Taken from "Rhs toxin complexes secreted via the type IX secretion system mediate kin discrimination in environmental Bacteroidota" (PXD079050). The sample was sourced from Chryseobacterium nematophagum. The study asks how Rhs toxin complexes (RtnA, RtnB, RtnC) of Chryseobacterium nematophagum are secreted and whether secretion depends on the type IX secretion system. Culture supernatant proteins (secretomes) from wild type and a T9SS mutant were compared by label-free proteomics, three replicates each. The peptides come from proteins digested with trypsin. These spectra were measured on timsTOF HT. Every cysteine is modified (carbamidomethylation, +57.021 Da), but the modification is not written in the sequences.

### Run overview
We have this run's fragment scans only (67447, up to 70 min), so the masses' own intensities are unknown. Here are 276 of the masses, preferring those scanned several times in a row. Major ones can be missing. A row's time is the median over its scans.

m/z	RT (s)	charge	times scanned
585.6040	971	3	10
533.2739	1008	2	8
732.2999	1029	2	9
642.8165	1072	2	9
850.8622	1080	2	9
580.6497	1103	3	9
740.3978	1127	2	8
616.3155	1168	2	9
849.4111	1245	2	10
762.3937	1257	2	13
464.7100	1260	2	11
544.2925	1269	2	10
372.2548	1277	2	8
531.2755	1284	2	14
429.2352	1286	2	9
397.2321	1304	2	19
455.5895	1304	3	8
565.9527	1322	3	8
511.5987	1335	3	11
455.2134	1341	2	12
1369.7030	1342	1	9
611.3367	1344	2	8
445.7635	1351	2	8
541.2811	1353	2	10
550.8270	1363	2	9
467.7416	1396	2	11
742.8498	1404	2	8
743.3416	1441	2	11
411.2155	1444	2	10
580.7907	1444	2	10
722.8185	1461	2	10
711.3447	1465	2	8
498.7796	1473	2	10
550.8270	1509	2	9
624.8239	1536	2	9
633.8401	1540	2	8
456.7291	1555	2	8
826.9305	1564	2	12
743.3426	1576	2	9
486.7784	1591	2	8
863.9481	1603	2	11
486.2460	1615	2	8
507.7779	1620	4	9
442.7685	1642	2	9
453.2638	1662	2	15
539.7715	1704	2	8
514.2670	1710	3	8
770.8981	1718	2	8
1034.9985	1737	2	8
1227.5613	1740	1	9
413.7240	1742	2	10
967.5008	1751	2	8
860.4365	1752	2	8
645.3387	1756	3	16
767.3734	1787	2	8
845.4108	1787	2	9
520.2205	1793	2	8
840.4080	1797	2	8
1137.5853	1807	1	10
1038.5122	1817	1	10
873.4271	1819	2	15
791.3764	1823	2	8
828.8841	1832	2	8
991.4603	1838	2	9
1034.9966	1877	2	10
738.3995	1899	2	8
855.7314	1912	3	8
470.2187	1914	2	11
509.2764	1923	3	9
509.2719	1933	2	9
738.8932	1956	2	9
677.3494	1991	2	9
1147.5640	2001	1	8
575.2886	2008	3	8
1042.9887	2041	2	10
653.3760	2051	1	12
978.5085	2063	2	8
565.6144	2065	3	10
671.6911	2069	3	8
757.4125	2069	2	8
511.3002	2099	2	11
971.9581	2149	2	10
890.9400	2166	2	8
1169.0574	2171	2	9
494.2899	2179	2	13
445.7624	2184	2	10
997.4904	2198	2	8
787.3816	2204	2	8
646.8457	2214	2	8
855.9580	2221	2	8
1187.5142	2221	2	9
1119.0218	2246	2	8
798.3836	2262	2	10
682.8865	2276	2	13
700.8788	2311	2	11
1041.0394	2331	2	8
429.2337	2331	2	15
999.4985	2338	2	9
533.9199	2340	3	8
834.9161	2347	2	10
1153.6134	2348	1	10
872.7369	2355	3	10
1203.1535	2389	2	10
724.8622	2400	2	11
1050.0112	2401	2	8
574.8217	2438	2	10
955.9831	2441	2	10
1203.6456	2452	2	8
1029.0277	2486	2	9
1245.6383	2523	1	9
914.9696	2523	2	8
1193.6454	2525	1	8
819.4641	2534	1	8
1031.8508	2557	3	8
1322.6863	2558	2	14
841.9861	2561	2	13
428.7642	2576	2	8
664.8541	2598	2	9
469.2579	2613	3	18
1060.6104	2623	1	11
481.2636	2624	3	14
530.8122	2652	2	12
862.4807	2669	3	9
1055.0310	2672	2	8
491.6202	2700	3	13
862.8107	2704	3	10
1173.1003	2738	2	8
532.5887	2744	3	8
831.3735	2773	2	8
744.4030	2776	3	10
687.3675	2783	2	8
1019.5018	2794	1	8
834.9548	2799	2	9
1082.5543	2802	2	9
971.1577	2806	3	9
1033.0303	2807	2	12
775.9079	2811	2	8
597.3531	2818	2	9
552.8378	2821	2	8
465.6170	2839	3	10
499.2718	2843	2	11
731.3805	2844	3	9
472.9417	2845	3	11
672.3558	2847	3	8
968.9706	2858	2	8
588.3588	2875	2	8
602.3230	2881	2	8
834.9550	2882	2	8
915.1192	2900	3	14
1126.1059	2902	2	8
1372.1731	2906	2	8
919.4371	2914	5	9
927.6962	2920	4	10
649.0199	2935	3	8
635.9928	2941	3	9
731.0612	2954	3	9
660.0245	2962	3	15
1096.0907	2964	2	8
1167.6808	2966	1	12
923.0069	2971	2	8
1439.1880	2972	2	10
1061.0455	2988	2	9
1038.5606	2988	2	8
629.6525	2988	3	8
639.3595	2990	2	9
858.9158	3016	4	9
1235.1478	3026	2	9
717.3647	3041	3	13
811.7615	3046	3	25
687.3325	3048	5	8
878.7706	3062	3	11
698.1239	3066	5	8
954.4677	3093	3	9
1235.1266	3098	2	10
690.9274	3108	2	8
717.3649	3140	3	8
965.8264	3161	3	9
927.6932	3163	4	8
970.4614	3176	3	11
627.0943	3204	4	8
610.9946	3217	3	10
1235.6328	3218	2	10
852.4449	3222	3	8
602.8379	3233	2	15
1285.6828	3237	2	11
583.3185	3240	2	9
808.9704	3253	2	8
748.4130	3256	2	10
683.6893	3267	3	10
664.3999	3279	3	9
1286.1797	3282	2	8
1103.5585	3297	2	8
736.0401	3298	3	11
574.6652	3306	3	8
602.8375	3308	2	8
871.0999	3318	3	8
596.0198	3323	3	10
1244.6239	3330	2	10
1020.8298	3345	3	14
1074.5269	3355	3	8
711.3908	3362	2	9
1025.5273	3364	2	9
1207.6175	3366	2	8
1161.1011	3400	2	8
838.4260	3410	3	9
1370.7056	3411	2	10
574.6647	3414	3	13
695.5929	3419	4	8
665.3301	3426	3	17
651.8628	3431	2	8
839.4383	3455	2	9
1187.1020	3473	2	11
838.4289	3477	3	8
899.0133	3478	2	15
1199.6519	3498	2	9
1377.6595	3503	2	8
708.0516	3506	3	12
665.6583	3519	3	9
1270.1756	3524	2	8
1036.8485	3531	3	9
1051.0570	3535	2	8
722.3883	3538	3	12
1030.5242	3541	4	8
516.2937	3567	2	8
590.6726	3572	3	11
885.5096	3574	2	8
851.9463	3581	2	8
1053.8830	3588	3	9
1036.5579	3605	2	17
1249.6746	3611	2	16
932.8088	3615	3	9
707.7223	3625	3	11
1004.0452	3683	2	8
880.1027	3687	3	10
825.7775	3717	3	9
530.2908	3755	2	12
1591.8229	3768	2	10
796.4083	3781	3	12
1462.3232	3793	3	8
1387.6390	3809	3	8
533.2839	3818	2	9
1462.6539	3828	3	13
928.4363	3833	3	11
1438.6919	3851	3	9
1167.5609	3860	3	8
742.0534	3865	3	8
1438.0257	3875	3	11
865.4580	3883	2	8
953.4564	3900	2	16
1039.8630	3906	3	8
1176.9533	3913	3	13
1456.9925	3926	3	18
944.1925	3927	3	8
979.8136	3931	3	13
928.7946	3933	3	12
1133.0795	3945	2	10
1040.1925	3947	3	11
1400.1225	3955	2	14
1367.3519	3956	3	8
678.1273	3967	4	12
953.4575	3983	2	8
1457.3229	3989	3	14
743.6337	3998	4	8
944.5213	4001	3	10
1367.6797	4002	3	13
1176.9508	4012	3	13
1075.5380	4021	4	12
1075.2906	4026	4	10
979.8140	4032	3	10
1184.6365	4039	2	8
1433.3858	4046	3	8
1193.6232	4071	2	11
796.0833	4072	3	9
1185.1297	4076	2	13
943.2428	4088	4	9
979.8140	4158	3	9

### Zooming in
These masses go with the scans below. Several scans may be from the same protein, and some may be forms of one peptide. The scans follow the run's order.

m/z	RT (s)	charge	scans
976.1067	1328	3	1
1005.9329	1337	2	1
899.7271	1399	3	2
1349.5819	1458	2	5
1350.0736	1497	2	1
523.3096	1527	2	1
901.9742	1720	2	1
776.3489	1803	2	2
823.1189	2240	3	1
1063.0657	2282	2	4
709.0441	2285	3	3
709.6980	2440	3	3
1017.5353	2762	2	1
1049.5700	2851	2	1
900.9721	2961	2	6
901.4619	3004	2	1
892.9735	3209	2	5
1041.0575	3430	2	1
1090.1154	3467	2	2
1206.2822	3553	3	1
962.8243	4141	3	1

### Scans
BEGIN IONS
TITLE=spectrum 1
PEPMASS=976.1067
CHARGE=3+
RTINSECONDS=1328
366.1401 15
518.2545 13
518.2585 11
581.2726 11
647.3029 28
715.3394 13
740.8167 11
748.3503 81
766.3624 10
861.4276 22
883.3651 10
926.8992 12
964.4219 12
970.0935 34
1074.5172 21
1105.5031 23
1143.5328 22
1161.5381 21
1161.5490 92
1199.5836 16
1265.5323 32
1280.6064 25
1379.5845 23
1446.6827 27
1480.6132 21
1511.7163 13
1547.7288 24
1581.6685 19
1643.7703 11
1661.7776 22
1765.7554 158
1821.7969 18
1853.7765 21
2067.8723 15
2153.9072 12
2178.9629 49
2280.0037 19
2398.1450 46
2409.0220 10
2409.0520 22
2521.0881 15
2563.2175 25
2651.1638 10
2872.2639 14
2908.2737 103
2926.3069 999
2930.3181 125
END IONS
Labelled peaks: 518.2585 [y4], 647.3029 [y5 +E], 748.3503 [y6 +T], 861.4276 [y7 +I], 1105.5031 [y9 +ED], 1265.5323 [y10 +C], 1379.5845 [y11 +N], 1480.6132 [y12 +T], 740.8167 [y12++], 1581.6685 [y13 +T], 1765.7554 [y15 +PS], 926.8992 [y16++ +S], 2067.8723 [y19 +GSA], 1074.5172 [b11], 1161.5490 [b12 +S], 581.2726 [b12++], 1446.6827 [b15 +PST], 1547.7288 [b16 +T], 1661.7776 [b17 +N], 1821.7969 [b18 +C], 2178.9629 [b21 +EDI], 2280.0037 [b22 +T], 2409.0520 [b23 +E], 2651.1638 [b25 +NQ], 1143.5328 [b12-H2O], 715.3394 [b15-NH3++], 1643.7703 [b17-H2O], 970.0935 [p-H2O+++], 2926.3069 [p]
Putative peptide: TKINNNSSGSASPSTTNCEDITENQEK
P(correct): 99%
Also possible: none in contention
Protein: Streptolysin O (D1632_04105, A0A3M7LGB3)

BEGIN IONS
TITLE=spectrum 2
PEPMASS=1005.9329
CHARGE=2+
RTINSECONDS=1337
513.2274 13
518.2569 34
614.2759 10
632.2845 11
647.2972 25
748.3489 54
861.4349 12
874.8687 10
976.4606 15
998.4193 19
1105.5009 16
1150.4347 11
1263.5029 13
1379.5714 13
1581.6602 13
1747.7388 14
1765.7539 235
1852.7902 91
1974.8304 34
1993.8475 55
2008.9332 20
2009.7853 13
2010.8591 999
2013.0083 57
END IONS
Compared with scan 1, this peptide measures about 915.45 Da lighter. The peaks in common include that scan's y4, y5, y6, y7, y9, y11, y13 and y15. Moved by the same mass: that scan's b16 to 632.2845 (b7 here), b21 to 1263.5029 (b12 here).
Labelled peaks: 518.2569 [y4], 647.2972 [y5 +E], 748.3489 [y6 +T], 861.4349 [y7 +I], 976.4606 [y8 +D], 1105.5009 [y9 +E], 1379.5714 [y11 +NC], 1581.6602 [y13 +TT], 1765.7539 [y15 +PS], 1852.7902 [y16 +S], 632.2845 [b7], 1150.4347 [b11], 1263.5029 [b12 +I], 1747.7388 [y15-H2O], 874.8687 [y15-NH3++], 513.2274 [b6-H2O], 614.2759 [b7-H2O], 2010.8591 [p]
Putative peptide: SASPSTTNCEDITENQEK
P(correct): 99%
Also possible: none in contention
Protein: Streptolysin O (D1632_04105, A0A3M7LGB3)

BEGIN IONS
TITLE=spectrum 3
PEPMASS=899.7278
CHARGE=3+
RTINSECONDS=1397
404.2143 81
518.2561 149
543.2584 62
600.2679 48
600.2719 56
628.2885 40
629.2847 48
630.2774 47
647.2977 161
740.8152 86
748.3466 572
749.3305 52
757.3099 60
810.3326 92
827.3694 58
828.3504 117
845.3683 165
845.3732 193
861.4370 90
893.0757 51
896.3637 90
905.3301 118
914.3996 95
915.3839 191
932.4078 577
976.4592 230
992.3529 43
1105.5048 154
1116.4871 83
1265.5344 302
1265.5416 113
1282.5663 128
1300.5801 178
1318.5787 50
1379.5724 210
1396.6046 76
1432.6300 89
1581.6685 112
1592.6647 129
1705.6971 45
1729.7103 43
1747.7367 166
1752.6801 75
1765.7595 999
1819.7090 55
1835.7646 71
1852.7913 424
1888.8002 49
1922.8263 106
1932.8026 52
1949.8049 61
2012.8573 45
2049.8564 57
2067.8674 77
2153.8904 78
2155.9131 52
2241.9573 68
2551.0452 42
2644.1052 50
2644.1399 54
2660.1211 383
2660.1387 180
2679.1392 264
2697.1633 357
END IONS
Against scan 1, the neutral mass is about 229.14 Da lighter. The peaks in common include scan 1's y7, y9, y10, y11, y12++, y13, y15 and y19. Moved by the same mass: that scan's b11 to 845.3732 (b9 here), b12 to 932.4078 (b10 here), b16 to 1318.5787 (b14 here), b17 to 1432.6300 (b15 here), b18 to 1592.6647 (b16 here).
Labelled peaks: 404.2143 [y3 +QEK], 518.2561 [y4 +N], 647.2977 [y5 +E], 748.3466 [y6 +T], 861.4370 [y7 +I], 976.4592 [y8 +D], 1105.5048 [y9 +E], 1265.5344 [y10 +C], 1379.5724 [y11 +N], 740.8152 [y12++ +T], 1581.6685 [y13 +T], 1765.7595 [y15 +PS], 1852.7913 [y16 +S], 2067.8674 [y19 +GSA], 2241.9573 [y21 +SS], 543.2584 [b5], 630.2774 [b6 +S], 845.3732 [b9 +GSA], 932.4078 [b10 +S], 1116.4871 [b12 +PS], 1318.5787 [b14 +TT], 1432.6300 [b15 +N], 1592.6647 [b16 +C], 1949.8049 [b19 +EDI], 2551.0452 [b24], 629.2847 [y5-H2O], 1747.7367 [y15-H2O], 1835.7646 [y16-NH3], 2049.8564 [y19-H2O], 757.3099 [b8-NH3], 827.3694 [b9-H2O], 828.3504 [b9-NH3], 914.3996 [b10-H2O], 915.3839 [b10-NH3], 1300.5801 [b14-H2O], 1819.7090 [b18-NH3], 1932.8026 [b19-NH3], 2697.1633 [p]
Putative peptide: INNNSSGSASPSTTNCEDITENQEK
P(correct): 99%
Also possible: none in contention
Protein: Streptolysin O (D1632_04105, A0A3M7LGB3)

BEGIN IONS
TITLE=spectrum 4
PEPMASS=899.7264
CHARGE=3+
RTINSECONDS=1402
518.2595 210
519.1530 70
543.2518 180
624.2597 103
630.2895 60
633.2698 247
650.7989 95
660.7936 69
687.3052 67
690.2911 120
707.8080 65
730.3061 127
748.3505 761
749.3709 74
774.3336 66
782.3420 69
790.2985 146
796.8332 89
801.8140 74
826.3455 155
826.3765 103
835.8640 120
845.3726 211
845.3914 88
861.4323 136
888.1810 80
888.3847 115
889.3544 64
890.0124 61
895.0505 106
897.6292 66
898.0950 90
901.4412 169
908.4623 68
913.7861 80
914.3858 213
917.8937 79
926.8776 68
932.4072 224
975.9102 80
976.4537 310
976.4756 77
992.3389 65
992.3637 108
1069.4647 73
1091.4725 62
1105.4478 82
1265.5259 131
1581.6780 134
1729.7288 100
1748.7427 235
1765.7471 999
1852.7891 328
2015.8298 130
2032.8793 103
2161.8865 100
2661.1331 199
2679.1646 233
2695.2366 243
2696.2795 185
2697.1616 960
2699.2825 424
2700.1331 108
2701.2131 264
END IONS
Same precursor as scan 3 and at about the same time. Shared peaks include that scan's y4, y6, y7, y8, y10, y13, y15 and y16.
Labelled peaks: 518.2595 [y4], 748.3505 [y6 +TE], 861.4323 [y7 +I], 976.4537 [y8 +D], 1265.5259 [y10 +CE], 633.2698 [y10++], 690.2911 [y11++ +N], 1581.6780 [y13 +TT], 1765.7471 [y15 +PS], 1852.7891 [y16 +S], 543.2518 [b5], 630.2895 [b6 +S], 687.3052 [b7 +G], 774.3336 [b8 +S], 845.3726 [b9 +A], 932.4072 [b10 +S], 624.2597 [y10-H2O++], 782.3420 [y13-H2O++], 826.3455 [y14-NH3++], 1748.7427 [y15-NH3], 917.8937 [y16-H2O++], 1069.4647 [y20-NH3++], 914.3858 [b10-H2O], 2032.8793 [b20-H2O], 2161.8865 [b21-H2O], 2697.1616 [p], 519.1530 [internal-NCED]
Putative peptide: INNNSSGSASPSTTNCEDITENQEK
P(correct): 99%
Also possible: none in contention
Protein: Streptolysin O (D1632_04105, A0A3M7LGB3)

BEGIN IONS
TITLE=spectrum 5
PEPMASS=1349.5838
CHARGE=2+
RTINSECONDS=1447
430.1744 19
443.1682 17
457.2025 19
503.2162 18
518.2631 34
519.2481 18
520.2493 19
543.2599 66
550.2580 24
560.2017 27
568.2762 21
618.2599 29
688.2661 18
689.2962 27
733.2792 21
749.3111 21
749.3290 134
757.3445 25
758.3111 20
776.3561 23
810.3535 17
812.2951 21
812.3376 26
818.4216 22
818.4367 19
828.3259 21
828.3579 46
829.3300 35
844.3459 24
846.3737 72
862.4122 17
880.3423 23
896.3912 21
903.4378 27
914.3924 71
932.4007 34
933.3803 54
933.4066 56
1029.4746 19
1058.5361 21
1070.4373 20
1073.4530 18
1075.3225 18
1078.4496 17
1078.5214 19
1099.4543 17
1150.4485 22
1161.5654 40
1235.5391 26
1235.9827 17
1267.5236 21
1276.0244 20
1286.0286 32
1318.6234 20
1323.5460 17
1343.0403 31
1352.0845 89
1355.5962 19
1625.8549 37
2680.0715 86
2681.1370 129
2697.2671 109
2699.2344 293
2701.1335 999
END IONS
Labelled peaks: 519.2481 [y4], 749.3290 [y6 +TE], 862.4122 [y7 +I], 1078.4496 [y20++], 543.2599 [b5], 932.4007 [b10], 1029.4746 [b11 +P], 828.3579 [b9-NH3], 914.3924 [b10-H2O], 1099.4543 [b12-NH3]
Putative peptide: INNNSSGSASPSTTNCEDITENQ(+0.98)EK
P(correct): 45%
Also possible: INNNSSGSASPSTTNCEDITEN(+0.98)QEK, probability 35%
Localization is not certain.
Protein: Streptolysin O (D1632_04105, A0A3M7LGB3), if the peptide is right

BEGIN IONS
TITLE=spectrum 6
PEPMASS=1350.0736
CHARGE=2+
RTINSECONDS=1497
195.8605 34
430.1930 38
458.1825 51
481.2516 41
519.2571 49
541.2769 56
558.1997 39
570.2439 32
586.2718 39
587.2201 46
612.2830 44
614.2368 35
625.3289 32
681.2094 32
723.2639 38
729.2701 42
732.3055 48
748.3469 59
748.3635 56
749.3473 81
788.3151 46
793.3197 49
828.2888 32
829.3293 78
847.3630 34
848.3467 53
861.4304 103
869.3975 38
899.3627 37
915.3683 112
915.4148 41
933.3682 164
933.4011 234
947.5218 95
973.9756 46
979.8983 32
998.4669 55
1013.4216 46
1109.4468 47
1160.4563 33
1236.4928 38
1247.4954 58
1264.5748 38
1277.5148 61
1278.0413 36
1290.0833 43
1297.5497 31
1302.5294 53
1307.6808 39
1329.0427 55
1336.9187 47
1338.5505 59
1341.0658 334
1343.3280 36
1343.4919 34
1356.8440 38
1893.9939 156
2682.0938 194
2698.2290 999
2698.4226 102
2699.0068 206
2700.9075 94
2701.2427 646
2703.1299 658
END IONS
Labelled peaks: 748.3469 [y6], 861.4304 [y7 +I], 1236.4928 [y23++], 458.1825 [b4], 732.3055 [y12-NH3++], 614.2368 [b6-H2O], 829.3293 [b9-H2O], 1013.4216 [b11-H2O], 1302.5294 [b14-H2O], 430.1930 [a4], 1341.0658 [p-H2O++]
Putative peptide: INN(+0.98)N(+0.98)SSGSASPSTTNCEDITENQEK
P(correct): 20%
Also possible: IN(+0.98)NN(+0.98)SSGSASPSTTNCEDITENQEK, probability 15%; IN(+0.98)N(+0.98)NSSGSASPSTTNCEDITENQEK, probability 10%; IN(+0.98)NNSSGSASPSTTNCEDITENQEK via the M+1 peak, probability 5%
Protein: Streptolysin O (D1632_04105, A0A3M7LGB3), if the peptide is right

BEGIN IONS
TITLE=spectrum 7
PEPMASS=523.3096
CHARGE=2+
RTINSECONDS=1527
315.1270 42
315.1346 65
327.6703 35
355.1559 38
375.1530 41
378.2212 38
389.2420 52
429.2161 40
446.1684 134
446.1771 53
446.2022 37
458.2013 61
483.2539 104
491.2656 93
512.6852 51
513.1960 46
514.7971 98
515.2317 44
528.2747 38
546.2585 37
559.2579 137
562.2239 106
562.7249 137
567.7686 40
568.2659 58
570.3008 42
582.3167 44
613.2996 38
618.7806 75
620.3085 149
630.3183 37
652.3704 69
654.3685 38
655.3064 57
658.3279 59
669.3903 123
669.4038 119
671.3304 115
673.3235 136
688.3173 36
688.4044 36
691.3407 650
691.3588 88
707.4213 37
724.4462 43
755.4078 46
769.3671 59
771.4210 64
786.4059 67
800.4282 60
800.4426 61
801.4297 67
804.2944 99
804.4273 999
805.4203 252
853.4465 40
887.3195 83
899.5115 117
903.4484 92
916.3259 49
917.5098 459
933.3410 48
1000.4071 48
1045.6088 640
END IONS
Labelled peaks: 491.2656 [y4], 620.3085 [y5 +E], 691.3407 [y6 +A], 804.4273 [y7 +I], 917.5098 [y8 +I], 669.3903 [b6], 800.4282 [b7 +M], 899.5115 [b8 +V], 673.3235 [y6-H2O], 786.4059 [y7-H2O], 652.3704 [b6-NH3], 514.7971 [p-NH3++], 1045.6088 [p], 315.1270 [internal-AEN], 446.1684 [internal-AENM]
Putative peptide: KIIAENMVK
P(correct): 99%
Also possible: none in contention
Protein: Dihydrolipoamide acetyltransferase component of pyruvate dehydrogenase complex (D1632_11965, A0A3M7L6W7)

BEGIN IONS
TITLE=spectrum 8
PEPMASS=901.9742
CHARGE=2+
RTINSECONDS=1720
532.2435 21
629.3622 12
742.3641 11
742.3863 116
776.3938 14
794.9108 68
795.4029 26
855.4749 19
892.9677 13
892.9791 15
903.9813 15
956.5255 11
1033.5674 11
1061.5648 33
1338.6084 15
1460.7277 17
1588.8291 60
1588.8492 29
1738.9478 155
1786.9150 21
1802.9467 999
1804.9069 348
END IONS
Labelled peaks: 532.2435 [y5], 742.3863 [y7 +PI], 855.4749 [y8 +I], 956.5255 [y9 +T], 1460.7277 [y14], 1588.8291 [y15 +K], 794.9108 [y15++], 629.3622 [b6], 776.3938 [b7 +M(+15.99)], 1061.5648 [b10 +ATI], 1033.5674 [a10], 892.9677 [p-H2O++], 1802.9467 [p]
Putative peptide: TIKTGQM(+15.99)ATIPIGDQGR
P(correct): 99%
Also possible: none in contention
Protein: Streptolysin O (D1632_04105, A0A3M7LGB3)

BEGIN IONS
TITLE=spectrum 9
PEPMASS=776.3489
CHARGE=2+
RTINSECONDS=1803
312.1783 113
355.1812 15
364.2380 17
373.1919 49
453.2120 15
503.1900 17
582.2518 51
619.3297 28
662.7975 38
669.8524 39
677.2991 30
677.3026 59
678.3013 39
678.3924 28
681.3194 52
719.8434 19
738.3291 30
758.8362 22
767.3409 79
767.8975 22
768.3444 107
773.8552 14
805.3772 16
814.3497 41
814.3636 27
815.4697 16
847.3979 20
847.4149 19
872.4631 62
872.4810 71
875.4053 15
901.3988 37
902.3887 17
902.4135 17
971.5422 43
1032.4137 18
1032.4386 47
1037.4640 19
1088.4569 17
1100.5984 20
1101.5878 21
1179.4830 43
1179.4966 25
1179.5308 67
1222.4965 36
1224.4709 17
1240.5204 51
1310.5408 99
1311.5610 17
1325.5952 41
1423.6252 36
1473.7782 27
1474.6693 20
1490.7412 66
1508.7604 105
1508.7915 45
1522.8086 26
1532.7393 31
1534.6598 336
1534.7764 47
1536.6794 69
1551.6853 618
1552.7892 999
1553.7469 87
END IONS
Labelled peaks: 312.1783 [y2 +HR], 677.2991 [y5 +SYD], 814.3636 [y6 +H], 901.3988 [y7 +S], 1032.4386 [y8 +M], 1179.4966 [y9 +F], 1310.5408 [y10 +M], 1423.6252 [y11 +L], 373.1919 [b3 +QLM], 738.3291 [b6 +FMS], 875.4053 [b7 +H], 1240.5204 [b10 +SYD], 355.1812 [b3-H2O], 1222.4965 [b10-H2O], 847.3979 [a7], 767.3409 [p-H2O++], 1551.6853 [p]
Putative peptide: QLMFMSHSYDHR
P(correct): 99%
Also possible: none in contention
Protein: Dihydrolipoamide acetyltransferase component of pyruvate dehydrogenase complex (D1632_11965, A0A3M7L6W7)

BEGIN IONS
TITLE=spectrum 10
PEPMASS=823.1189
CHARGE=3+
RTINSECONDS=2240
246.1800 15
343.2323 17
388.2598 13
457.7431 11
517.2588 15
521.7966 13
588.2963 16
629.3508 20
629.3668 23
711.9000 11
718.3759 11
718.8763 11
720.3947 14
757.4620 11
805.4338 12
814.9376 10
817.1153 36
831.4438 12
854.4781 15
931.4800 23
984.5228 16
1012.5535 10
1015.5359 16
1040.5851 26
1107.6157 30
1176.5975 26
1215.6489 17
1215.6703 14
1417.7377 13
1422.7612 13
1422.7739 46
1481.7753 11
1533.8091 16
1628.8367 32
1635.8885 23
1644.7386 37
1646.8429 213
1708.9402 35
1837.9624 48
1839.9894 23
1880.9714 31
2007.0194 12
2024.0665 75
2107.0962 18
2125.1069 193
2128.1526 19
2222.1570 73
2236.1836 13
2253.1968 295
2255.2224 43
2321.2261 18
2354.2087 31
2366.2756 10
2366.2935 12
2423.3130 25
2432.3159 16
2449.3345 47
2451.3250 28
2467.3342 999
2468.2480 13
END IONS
Relative to scan 8, the neutral mass is about 664.40 Da heavier. Recurring here: scan 8's b6. Shifted by that mass: scan 8's y14 to 2125.1069 (y20 here), y15 to 2253.1968 (y21 here).
Labelled peaks: 246.1800 [y2 +VK], 1040.5851 [y9], 1422.7739 [y13], 711.9000 [y13++], 854.4781 [y16++ +ATI], 2024.0665 [y19 +GQM], 1012.5535 [y19++], 2125.1069 [y20 +T], 2253.1968 [y21 +K], 2366.2935 [y22 +I], 343.2323 [b3 +TIK], 629.3668 [b6 +TGQ], 831.4438 [b8 +MA], 2222.1570 [b21], 2321.2261 [b22 +V], 2007.0194 [y19-NH3], 2107.0962 [y20-H2O], 2236.1836 [y21-NH3], 457.7431 [b9-H2O++], 817.1153 [p-H2O+++], 2467.3342 [p]
Putative peptide: TIKTGQMATIPIGDQGRNPIEVK
P(correct): 99%
Also possible: none in contention
Protein: Streptolysin O (D1632_04105, A0A3M7LGB3)

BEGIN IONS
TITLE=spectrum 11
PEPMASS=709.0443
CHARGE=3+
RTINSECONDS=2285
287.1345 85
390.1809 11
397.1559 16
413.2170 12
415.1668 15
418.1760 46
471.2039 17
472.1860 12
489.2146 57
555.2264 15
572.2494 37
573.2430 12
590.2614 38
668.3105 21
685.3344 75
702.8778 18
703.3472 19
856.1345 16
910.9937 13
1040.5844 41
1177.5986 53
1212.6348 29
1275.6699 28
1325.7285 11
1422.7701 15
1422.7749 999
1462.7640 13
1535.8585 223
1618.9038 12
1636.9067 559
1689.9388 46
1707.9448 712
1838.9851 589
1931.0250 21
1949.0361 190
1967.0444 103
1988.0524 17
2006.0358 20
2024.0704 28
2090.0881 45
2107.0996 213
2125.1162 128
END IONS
Against scan 10, the neutral mass is about 342.22 Da lighter. Recurring here: that scan's y9, y13 and y19. Moved by the same mass: that scan's b6 to 287.1345 (b3 here), b8 to 489.2146 (b5 here).
Labelled peaks: 1040.5844 [y9], 1212.6348 [y11 +GD], 1325.7285 [y12 +I], 1422.7701 [y13 +P], 1535.8585 [y14 +I], 1636.9067 [y15 +T], 1707.9448 [y16 +A], 1838.9851 [y17 +M], 1967.0444 [y18 +Q], 2024.0704 [y19 +G], 287.1345 [b3 +TGQ], 418.1760 [b4 +M], 489.2146 [b5 +A], 590.2614 [b6 +T], 703.3472 [b7 +I], 1618.9038 [y15-H2O], 1689.9388 [y16-H2O], 910.9937 [y17-H2O++], 1949.0361 [y18-H2O], 471.2039 [b5-H2O], 472.1860 [b5-NH3], 572.2494 [b6-H2O], 685.3344 [b7-H2O], 390.1809 [a4], 2125.1162 [p]
Putative peptide: TGQMATIPIGDQGRNPIEVK
P(correct): 99%
Also possible: none in contention
Protein: Streptolysin O (D1632_04105, A0A3M7LGB3)

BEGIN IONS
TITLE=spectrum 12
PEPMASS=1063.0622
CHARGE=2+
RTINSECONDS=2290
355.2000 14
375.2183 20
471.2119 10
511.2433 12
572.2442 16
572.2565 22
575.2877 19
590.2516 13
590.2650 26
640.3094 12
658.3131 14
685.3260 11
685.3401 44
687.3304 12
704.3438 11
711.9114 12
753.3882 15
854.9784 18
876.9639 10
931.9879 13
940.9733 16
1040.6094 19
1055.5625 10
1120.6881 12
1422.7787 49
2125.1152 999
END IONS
Labelled peaks: 375.2183 [y3 +EVK], 1422.7787 [y13], 590.2650 [b6], 572.2442 [b6-H2O], 685.3401 [b7-H2O], 2125.1152 [p]
Putative peptide: TGQMATIPIGDQGRNPIEVK
P(correct): 60%
Also possible: none in contention
Protein: Streptolysin O (D1632_04105, A0A3M7LGB3), if the peptide is right

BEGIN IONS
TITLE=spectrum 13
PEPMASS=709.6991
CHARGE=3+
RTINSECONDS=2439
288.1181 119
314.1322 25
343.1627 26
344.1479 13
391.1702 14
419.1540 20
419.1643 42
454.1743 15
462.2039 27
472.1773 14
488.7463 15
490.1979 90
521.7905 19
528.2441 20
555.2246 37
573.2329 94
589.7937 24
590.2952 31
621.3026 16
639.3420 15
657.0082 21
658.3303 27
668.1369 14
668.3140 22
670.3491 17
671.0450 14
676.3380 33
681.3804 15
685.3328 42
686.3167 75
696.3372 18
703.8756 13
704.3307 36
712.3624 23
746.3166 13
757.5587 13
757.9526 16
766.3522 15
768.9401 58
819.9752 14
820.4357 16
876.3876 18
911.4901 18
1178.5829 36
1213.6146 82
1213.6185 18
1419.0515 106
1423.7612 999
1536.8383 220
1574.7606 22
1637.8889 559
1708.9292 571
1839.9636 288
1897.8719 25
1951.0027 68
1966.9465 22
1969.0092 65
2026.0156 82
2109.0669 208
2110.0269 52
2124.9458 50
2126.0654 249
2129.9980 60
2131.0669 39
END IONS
Labelled peaks: 1213.6185 [y11], 1423.7612 [y13 +PI], 1536.8383 [y14 +I], 1637.8889 [y15 +T], 1708.9292 [y16 +A], 1839.9636 [y17 +M], 1969.0092 [y18 +Q(+0.98)], 657.0082 [y18+++], 2026.0156 [y19 +G], 288.1181 [b3 +TGQ(+0.98)], 419.1643 [b4 +M], 490.1979 [b5 +A], 704.3307 [b7 +TI], 703.8756 [y13-NH3++], 911.4901 [y17-H2O++], 1951.0027 [y18-H2O], 573.2329 [b6-H2O], 686.3167 [b7-H2O], 462.2039 [a5], 676.3380 [a7]
Putative peptide: TGQ(+0.98)MATIPIGDQ(+0.98)GRNPIEVK
P(correct): 55%
Also possible: TGQ(+0.98)MATIPIGDQGRN(+0.98)PIEVK, probability 35%
Localization is not certain.
Protein: Streptolysin O (D1632_04105, A0A3M7LGB3)

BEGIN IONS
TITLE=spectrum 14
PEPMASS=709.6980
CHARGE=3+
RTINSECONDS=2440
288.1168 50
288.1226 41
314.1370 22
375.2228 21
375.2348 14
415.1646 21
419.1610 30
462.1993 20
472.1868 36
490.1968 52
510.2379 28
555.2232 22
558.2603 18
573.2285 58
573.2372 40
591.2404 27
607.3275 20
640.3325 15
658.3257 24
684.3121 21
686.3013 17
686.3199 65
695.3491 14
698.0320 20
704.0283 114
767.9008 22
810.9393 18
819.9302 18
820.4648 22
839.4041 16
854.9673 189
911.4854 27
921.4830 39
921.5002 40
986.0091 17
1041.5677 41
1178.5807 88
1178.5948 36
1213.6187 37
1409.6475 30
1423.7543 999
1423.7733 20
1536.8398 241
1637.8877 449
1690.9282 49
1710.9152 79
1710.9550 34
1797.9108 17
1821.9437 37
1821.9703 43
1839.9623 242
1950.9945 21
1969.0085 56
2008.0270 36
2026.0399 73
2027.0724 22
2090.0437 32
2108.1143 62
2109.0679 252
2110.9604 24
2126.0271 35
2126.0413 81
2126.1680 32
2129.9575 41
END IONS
Labelled peaks: 375.2228 [y3 +EVK], 1041.5677 [y9], 1213.6187 [y11 +GD], 1423.7543 [y13 +PI], 1536.8398 [y14 +I], 1637.8877 [y15 +T], 854.9673 [y16++ +A], 1839.9623 [y17 +M], 1969.0085 [y18 +Q(+0.98)], 2026.0399 [y19 +G], 288.1168 [b3 +TGQ(+0.98)], 419.1610 [b4 +M], 490.1968 [b5 +A], 591.2404 [b6 +T], 810.9393 [y15-NH3++], 1690.9282 [y16-H2O], 1821.9437 [y17-H2O], 911.4854 [y17-H2O++], 1950.9945 [y18-H2O], 2008.0270 [y19-H2O], 472.1868 [b5-H2O], 573.2372 [b6-H2O], 686.3199 [b7-H2O], 462.1993 [a5], 704.0283 [p-NH3+++]
Putative peptide: TGQ(+0.98)MATIPIGDQ(+0.98)GRNPIEVK
P(correct): 60%
Also possible: TGQ(+0.98)MATIPIGDQGRN(+0.98)PIEVK, probability 35%
Localization is not certain.
Protein: Streptolysin O (D1632_04105, A0A3M7LGB3)

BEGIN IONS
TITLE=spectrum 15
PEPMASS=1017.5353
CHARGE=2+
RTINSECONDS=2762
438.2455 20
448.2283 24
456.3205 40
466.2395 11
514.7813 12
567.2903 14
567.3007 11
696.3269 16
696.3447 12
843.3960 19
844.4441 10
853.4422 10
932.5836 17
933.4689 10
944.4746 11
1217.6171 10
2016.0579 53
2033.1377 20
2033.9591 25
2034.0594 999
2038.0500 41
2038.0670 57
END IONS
Labelled peaks: 456.3205 [y4], 932.5836 [y8], 853.4422 [y15++], 466.2395 [b5], 567.2903 [b6 +T], 696.3269 [b7 +E], 843.3960 [b8 +F], 944.4746 [b18++], 844.4441 [y15-H2O++], 448.2283 [b5-H2O], 438.2455 [a5], 2034.0594 [p]
Putative peptide: VAASHTEFSGDLYLSPLVK
P(correct): 90%
Also possible: none in contention
Protein: Dihydrolipoamide acetyltransferase component of pyruvate dehydrogenase complex (D1632_11965, A0A3M7L6W7)

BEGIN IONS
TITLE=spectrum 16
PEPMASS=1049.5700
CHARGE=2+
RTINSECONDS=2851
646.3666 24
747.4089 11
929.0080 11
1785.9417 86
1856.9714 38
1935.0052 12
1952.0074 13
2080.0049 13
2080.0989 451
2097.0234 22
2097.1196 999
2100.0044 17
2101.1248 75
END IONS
Labelled peaks: 1785.9417 [y16], 1856.9714 [y17 +A], 646.3666 [b6], 747.4089 [b7 +T], 1952.0074 [b18], 1935.0052 [b18-NH3]
Putative peptide: QIAPHVTSFIETDVTNVVK
P(correct): 90%
Also possible: none in contention
Protein: Dihydrolipoamide acetyltransferase component of pyruvate dehydrogenase complex (D1632_11965, A0A3M7L6W7)

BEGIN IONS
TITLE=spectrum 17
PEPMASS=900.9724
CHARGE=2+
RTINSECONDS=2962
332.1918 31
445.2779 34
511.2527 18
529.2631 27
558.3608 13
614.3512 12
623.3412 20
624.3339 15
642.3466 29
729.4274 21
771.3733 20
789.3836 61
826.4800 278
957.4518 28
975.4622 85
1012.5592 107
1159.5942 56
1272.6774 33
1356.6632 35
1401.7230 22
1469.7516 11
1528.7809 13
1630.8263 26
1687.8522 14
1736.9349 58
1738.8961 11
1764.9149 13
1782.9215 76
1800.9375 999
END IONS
Labelled peaks: 332.1918 [y3 +QGK], 445.2779 [y4 +I], 558.3608 [y5 +I], 729.4274 [y7 +GN], 826.4800 [y8 +P], 1012.5592 [y9 +W], 1159.5942 [y10 +M(+15.99)], 1272.6774 [y11 +L], 1401.7230 [y12 +E], 1630.8263 [y15 +TGA], 1687.8522 [y16 +G], 529.2631 [b6], 642.3466 [b7 +L], 789.3836 [b8 +M(+15.99)], 975.4622 [b9 +W], 1356.6632 [b13], 1469.7516 [b14 +I], 511.2527 [b6-H2O], 624.3339 [b7-H2O], 771.3733 [b8-H2O], 957.4518 [b9-H2O], 614.3512 [a7], 1800.9375 [p]
Putative peptide: LGTGAELM(+15.99)WPGNIIQGK
P(correct): 99%
Also possible: none in contention
Protein: Streptolysin O (D1632_04105, A0A3M7LGB3)

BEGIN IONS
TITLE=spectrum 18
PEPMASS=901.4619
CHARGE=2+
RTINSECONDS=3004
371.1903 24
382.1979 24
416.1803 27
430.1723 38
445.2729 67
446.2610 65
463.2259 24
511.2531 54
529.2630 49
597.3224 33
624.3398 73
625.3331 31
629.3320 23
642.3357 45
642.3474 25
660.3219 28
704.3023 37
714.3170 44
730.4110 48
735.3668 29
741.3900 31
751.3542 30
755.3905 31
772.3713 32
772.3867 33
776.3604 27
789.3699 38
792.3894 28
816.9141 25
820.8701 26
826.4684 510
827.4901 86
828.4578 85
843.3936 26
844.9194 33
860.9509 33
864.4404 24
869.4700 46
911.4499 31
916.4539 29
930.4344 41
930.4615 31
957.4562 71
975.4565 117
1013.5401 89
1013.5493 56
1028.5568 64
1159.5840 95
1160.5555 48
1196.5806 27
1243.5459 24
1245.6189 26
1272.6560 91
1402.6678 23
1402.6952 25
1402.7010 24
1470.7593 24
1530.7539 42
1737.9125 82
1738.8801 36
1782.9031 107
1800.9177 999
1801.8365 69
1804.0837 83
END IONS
Against scan 17, the neutral mass is about 0.98 Da heavier. Shared peaks include scan 17's b6, b7, b8 and b9. Shifted by that mass: that scan's y4 to 446.2610, y7 to 730.4110, y9 to 1013.5401, y10 to 1160.5555, y12 to 1402.7010.
Labelled peaks: 446.2610 [y4], 730.4110 [y7 +GNI], 1013.5401 [y9 +WP], 1160.5555 [y10 +M(+15.99)], 1402.7010 [y12 +EL], 1530.7539 [y14 +GA], 844.9194 [y16++ +GT], 529.2630 [b6], 642.3474 [b7 +L], 789.3699 [b8 +M(+15.99)], 975.4565 [b9 +W], 511.2531 [b6-H2O], 624.3398 [b7-H2O], 957.4562 [b9-H2O]
Putative peptide: LGTGAELM(+15.99)WPGNIIQ(+0.98)GK
P(correct): 75%
Also possible: LGTGAELM(+15.99)WPGN(+0.98)IIQGK, probability 20%
Localization is not certain.
Protein: Streptolysin O (D1632_04105, A0A3M7LGB3)

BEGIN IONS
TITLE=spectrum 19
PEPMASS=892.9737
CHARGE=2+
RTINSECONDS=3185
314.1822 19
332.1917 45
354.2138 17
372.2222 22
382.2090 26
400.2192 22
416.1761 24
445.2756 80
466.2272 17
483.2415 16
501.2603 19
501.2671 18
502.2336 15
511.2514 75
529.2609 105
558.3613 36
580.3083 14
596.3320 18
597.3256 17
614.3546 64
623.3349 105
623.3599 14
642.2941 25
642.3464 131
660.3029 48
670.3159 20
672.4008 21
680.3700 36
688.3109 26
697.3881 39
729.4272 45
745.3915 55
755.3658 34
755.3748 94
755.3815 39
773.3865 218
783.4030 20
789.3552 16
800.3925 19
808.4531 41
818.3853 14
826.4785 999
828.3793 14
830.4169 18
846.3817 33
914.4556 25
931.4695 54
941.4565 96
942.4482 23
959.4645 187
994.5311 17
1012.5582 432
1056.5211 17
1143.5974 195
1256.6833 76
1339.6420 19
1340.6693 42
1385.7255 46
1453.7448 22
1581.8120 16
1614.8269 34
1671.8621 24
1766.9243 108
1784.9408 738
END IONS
Compared with scan 17, the neutral mass is about 16.00 Da lighter. Recurring here: scan 17's b6, b7, y3, y4, y5, y7, y8 and y9. Shifted by that mass: that scan's b8 to 773.3865, b9 to 959.4645, b13 to 1340.6693, b14 to 1453.7448, y10 to 1143.5974.
Labelled peaks: 332.1917 [y3 +QGK], 445.2756 [y4 +I], 558.3613 [y5 +I], 672.4008 [y6 +N], 729.4272 [y7 +G], 826.4785 [y8 +P], 1012.5582 [y9 +W], 1143.5974 [y10 +M], 1256.6833 [y11 +L], 1385.7255 [y12 +E], 1614.8269 [y15 +TGA], 1671.8621 [y16 +G], 400.2192 [b5], 529.2609 [b6 +E], 642.3464 [b7 +L], 773.3865 [b8 +M], 959.4645 [b9 +W], 1056.5211 [b10 +P], 1340.6693 [b13 +GNI], 1453.7448 [b14 +I], 1581.8120 [b15 +Q], 314.1822 [y3-H2O], 382.2090 [b5-H2O], 511.2514 [b6-H2O], 755.3748 [b8-H2O], 941.4565 [b9-H2O], 372.2222 [a5], 501.2671 [a6], 614.3546 [a7], 745.3915 [a8], 931.4695 [a9], 1784.9408 [p]
Putative peptide: LGTGAELMWPGNIIQGK
P(correct): 99%
Also possible: none in contention
Protein: Streptolysin O (D1632_04105, A0A3M7LGB3)

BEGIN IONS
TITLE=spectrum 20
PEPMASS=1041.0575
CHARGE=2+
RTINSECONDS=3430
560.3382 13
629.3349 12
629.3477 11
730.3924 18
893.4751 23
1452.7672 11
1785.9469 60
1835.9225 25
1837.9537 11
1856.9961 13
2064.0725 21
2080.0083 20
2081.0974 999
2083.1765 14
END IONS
Compared with scan 16, this peptide measures about 17.03 Da lighter. The peaks in common include that scan's y16 and y17. Moved by the same mass: scan 16's b6 to 629.3349, b7 to 730.3924.
Labelled peaks: 560.3382 [y5], 1452.7672 [y13], 1785.9469 [y16 +PHV], 893.4751 [y16++], 1856.9961 [y17 +A], 629.3349 [b6], 730.3924 [b7 +T], 1835.9225 [b17], 2081.0974 [p]
Putative peptide: (-17.03)-QIAPHVTSFIETDVTNVVK
P(correct): 90%
Also possible: none in contention
Protein: Dihydrolipoamide acetyltransferase component of pyruvate dehydrogenase complex (D1632_11965, A0A3M7L6W7)

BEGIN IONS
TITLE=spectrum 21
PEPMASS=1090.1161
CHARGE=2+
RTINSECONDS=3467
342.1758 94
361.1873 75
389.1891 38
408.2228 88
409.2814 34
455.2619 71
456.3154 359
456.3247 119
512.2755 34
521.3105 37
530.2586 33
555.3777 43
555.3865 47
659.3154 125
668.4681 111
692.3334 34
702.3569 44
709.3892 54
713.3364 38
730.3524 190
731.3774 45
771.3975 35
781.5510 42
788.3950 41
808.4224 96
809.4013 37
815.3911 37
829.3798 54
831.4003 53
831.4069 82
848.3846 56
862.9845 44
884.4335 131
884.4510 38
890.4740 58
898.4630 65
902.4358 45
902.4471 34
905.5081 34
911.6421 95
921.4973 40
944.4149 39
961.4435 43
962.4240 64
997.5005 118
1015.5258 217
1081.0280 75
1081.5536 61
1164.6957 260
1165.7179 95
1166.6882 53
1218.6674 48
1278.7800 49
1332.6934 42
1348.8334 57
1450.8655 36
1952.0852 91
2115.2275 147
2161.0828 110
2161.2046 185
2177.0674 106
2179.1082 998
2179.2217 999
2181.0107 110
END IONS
Labelled peaks: 456.3154 [y4], 555.3865 [y5 +V], 668.4681 [y6 +I], 781.5510 [y7 +L], 1164.6957 [y11], 862.9845 [y17++], 1952.0852 [y19 +NI], 342.1758 [b3 +NIN], 455.2619 [b4 +I], 512.2755 [b5 +G], 659.3154 [b6 +M(+15.99)], 730.3524 [b7 +A], 831.4003 [b8 +T], 902.4358 [b9 +A], 1015.5258 [b10 +L], 884.4335 [b9-H2O], 997.5005 [b10-H2O], 702.3569 [a7], 2179.2217 [p], 409.2814 [internal-IVPV]
Putative peptide: NINIGM(+15.99)ATALPDGNLIVPVIK
P(correct): 99%
Also possible: none in contention
Protein: Dihydrolipoamide acetyltransferase component of pyruvate dehydrogenase complex (D1632_11965, A0A3M7L6W7)

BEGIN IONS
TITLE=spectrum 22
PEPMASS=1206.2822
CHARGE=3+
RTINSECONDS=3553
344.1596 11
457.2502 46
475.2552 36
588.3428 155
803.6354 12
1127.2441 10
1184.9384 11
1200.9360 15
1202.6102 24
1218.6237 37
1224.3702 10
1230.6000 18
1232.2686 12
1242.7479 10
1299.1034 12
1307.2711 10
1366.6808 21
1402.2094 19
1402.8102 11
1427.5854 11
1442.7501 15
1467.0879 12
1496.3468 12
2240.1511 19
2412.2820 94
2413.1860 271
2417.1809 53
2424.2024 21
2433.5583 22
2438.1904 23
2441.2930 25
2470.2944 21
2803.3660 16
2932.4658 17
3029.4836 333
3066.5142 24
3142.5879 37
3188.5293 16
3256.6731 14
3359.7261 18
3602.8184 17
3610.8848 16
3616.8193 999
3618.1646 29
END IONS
Labelled peaks: 1366.6808 [y25++], 2803.3660 [y26 +A], 1402.2094 [y26++], 2932.4658 [y27 +E], 3029.4836 [y28 +P], 3142.5879 [y29 +I], 475.2552 [b4], 588.3428 [b5 +I], 344.1596 [b3-H2O], 457.2502 [b4-H2O], 1184.9384 [p-CH4SO+++], 3616.8193 [p]
Putative peptide: M(+15.99)ITIIPEAPENVAAFNATGDVTKEDFENLVVPR
P(correct): 60%
Also possible: none in contention
Protein: STAS/SEC14 domain-containing protein (D1631_14490, A0A3M7THL3), if the peptide is right

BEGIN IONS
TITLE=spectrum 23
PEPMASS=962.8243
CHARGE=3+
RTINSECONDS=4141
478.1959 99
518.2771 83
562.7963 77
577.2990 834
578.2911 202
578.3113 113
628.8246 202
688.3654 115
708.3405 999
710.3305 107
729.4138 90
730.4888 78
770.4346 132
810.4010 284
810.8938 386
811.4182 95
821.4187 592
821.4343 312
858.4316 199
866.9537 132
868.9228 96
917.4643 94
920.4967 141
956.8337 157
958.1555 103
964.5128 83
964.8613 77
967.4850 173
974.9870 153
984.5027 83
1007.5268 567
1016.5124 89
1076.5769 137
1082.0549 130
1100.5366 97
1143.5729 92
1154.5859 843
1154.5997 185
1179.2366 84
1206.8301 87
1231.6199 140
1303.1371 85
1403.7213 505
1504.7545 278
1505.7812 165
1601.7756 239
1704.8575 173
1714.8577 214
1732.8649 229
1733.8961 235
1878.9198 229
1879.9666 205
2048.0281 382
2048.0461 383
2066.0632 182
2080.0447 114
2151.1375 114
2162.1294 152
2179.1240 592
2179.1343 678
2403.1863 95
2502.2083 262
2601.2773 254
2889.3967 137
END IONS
Labelled peaks: 577.2990 [y5], 708.3405 [y6 +M], 821.4187 [y7 +L], 920.4967 [y8 +V], 1007.5268 [y9 +S], 1154.5859 [y10 +F], 1143.5729 [y20++], 2502.2083 [y22 +TD], 2601.2773 [y23 +V], 729.4138 [b7], 628.8246 [b12++], 1403.7213 [b13 +F], 1504.7545 [b14 +T], 810.4010 [b15++ +D], 1732.8649 [b16 +I], 866.9537 [b16++], 1879.9666 [b17 +F], 2066.0632 [b19 +SV], 2179.1240 [b20 +L], 562.7963 [b11-H2O++], 1601.7756 [b15-H2O], 1714.8577 [b16-H2O], 858.4316 [b16-NH3++], 974.9870 [b18-H2O++], 2048.0281 [b19-H2O], 2162.1294 [b20-NH3], 2151.1375 [a20], 956.8337 [p-H2O+++], 478.1959 [internal-NFTD]
Putative peptide: TAIVTDKEGVQNFTDIFSVLMPGEFK
P(correct): 99%
Also possible: none in contention
Protein: STAS/SEC14 domain-containing protein (D1631_14490, A0A3M7THL3)

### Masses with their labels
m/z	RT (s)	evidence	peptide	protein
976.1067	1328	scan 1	TKINNNSSGSASPSTTNCEDITENQEK	Streptolysin O (A0A3M7LGB3)
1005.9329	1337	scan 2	SASPSTTNCEDITENQEK	Streptolysin O (A0A3M7LGB3)
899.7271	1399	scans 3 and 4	INNNSSGSASPSTTNCEDITENQEK	Streptolysin O (A0A3M7LGB3)
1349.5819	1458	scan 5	INNNSSGSASPSTTNCEDITENQ(+0.98)EK (only a guess)	Streptolysin O (A0A3M7LGB3), if the peptide is right
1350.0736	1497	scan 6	INN(+0.98)N(+0.98)SSGSASPSTTNCEDITENQEK (only a guess)	Streptolysin O (A0A3M7LGB3), if the peptide is right
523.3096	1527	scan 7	KIIAENMVK	Dihydrolipoamide acetyltransferase component of pyruvate dehydrogenase complex (A0A3M7L6W7)
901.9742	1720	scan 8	TIKTGQM(+15.99)ATIPIGDQGR	Streptolysin O (A0A3M7LGB3)
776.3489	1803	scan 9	QLMFMSHSYDHR	Dihydrolipoamide acetyltransferase component of pyruvate dehydrogenase complex (A0A3M7L6W7)
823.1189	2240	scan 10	TIKTGQMATIPIGDQGRNPIEVK	Streptolysin O (A0A3M7LGB3)
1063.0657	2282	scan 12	TGQMATIPIGDQGRNPIEVK (uncertain)	Streptolysin O (A0A3M7LGB3), if the peptide is right
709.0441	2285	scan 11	TGQMATIPIGDQGRNPIEVK	Streptolysin O (A0A3M7LGB3)
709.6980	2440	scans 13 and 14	TGQ(+0.98)MATIPIGDQ(+0.98)GRNPIEVK (site uncertain)	Streptolysin O (A0A3M7LGB3)
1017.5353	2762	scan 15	VAASHTEFSGDLYLSPLVK	Dihydrolipoamide acetyltransferase component of pyruvate dehydrogenase complex (A0A3M7L6W7)
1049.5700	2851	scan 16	QIAPHVTSFIETDVTNVVK	Dihydrolipoamide acetyltransferase component of pyruvate dehydrogenase complex (A0A3M7L6W7)
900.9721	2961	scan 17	LGTGAELM(+15.99)WPGNIIQGK	Streptolysin O (A0A3M7LGB3)
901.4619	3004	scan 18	LGTGAELM(+15.99)WPGNIIQ(+0.98)GK (site uncertain)	Streptolysin O (A0A3M7LGB3)
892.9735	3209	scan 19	LGTGAELMWPGNIIQGK	Streptolysin O (A0A3M7LGB3)
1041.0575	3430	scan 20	(-17.03)-QIAPHVTSFIETDVTNVVK	Dihydrolipoamide acetyltransferase component of pyruvate dehydrogenase complex (A0A3M7L6W7)
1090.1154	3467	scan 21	NINIGM(+15.99)ATALPDGNLIVPVIK	Dihydrolipoamide acetyltransferase component of pyruvate dehydrogenase complex (A0A3M7L6W7)
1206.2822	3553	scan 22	M(+15.99)ITIIPEAPENVAAFNATGDVTKEDFENLVVPR (uncertain)	STAS/SEC14 domain-containing protein (A0A3M7THL3), if the peptide is right
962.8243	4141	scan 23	TAIVTDKEGVQNFTDIFSVLMPGEFK	STAS/SEC14 domain-containing protein (A0A3M7THL3)

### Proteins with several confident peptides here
- Scans 1, 2, 3, 4, 8, 10, 11, 13, 14, 17, 18 and 19: 7 peptides of Streptolysin O (D1632_04105, A0A3M7LGB3). These scans cover residues 50-76 and 84-123 of its 531 residues. Scans 5, 6 and 12 may belong here too.
- Scans 7, 9, 15, 16, 20 and 21: 5 peptides of Dihydrolipoamide acetyltransferase component of pyruvate dehydrogenase complex (D1632_11965, A0A3M7L6W7). These scans cover residues 114-132, 212-220, 223-241, 292-312 and 397-408 of its 435 residues.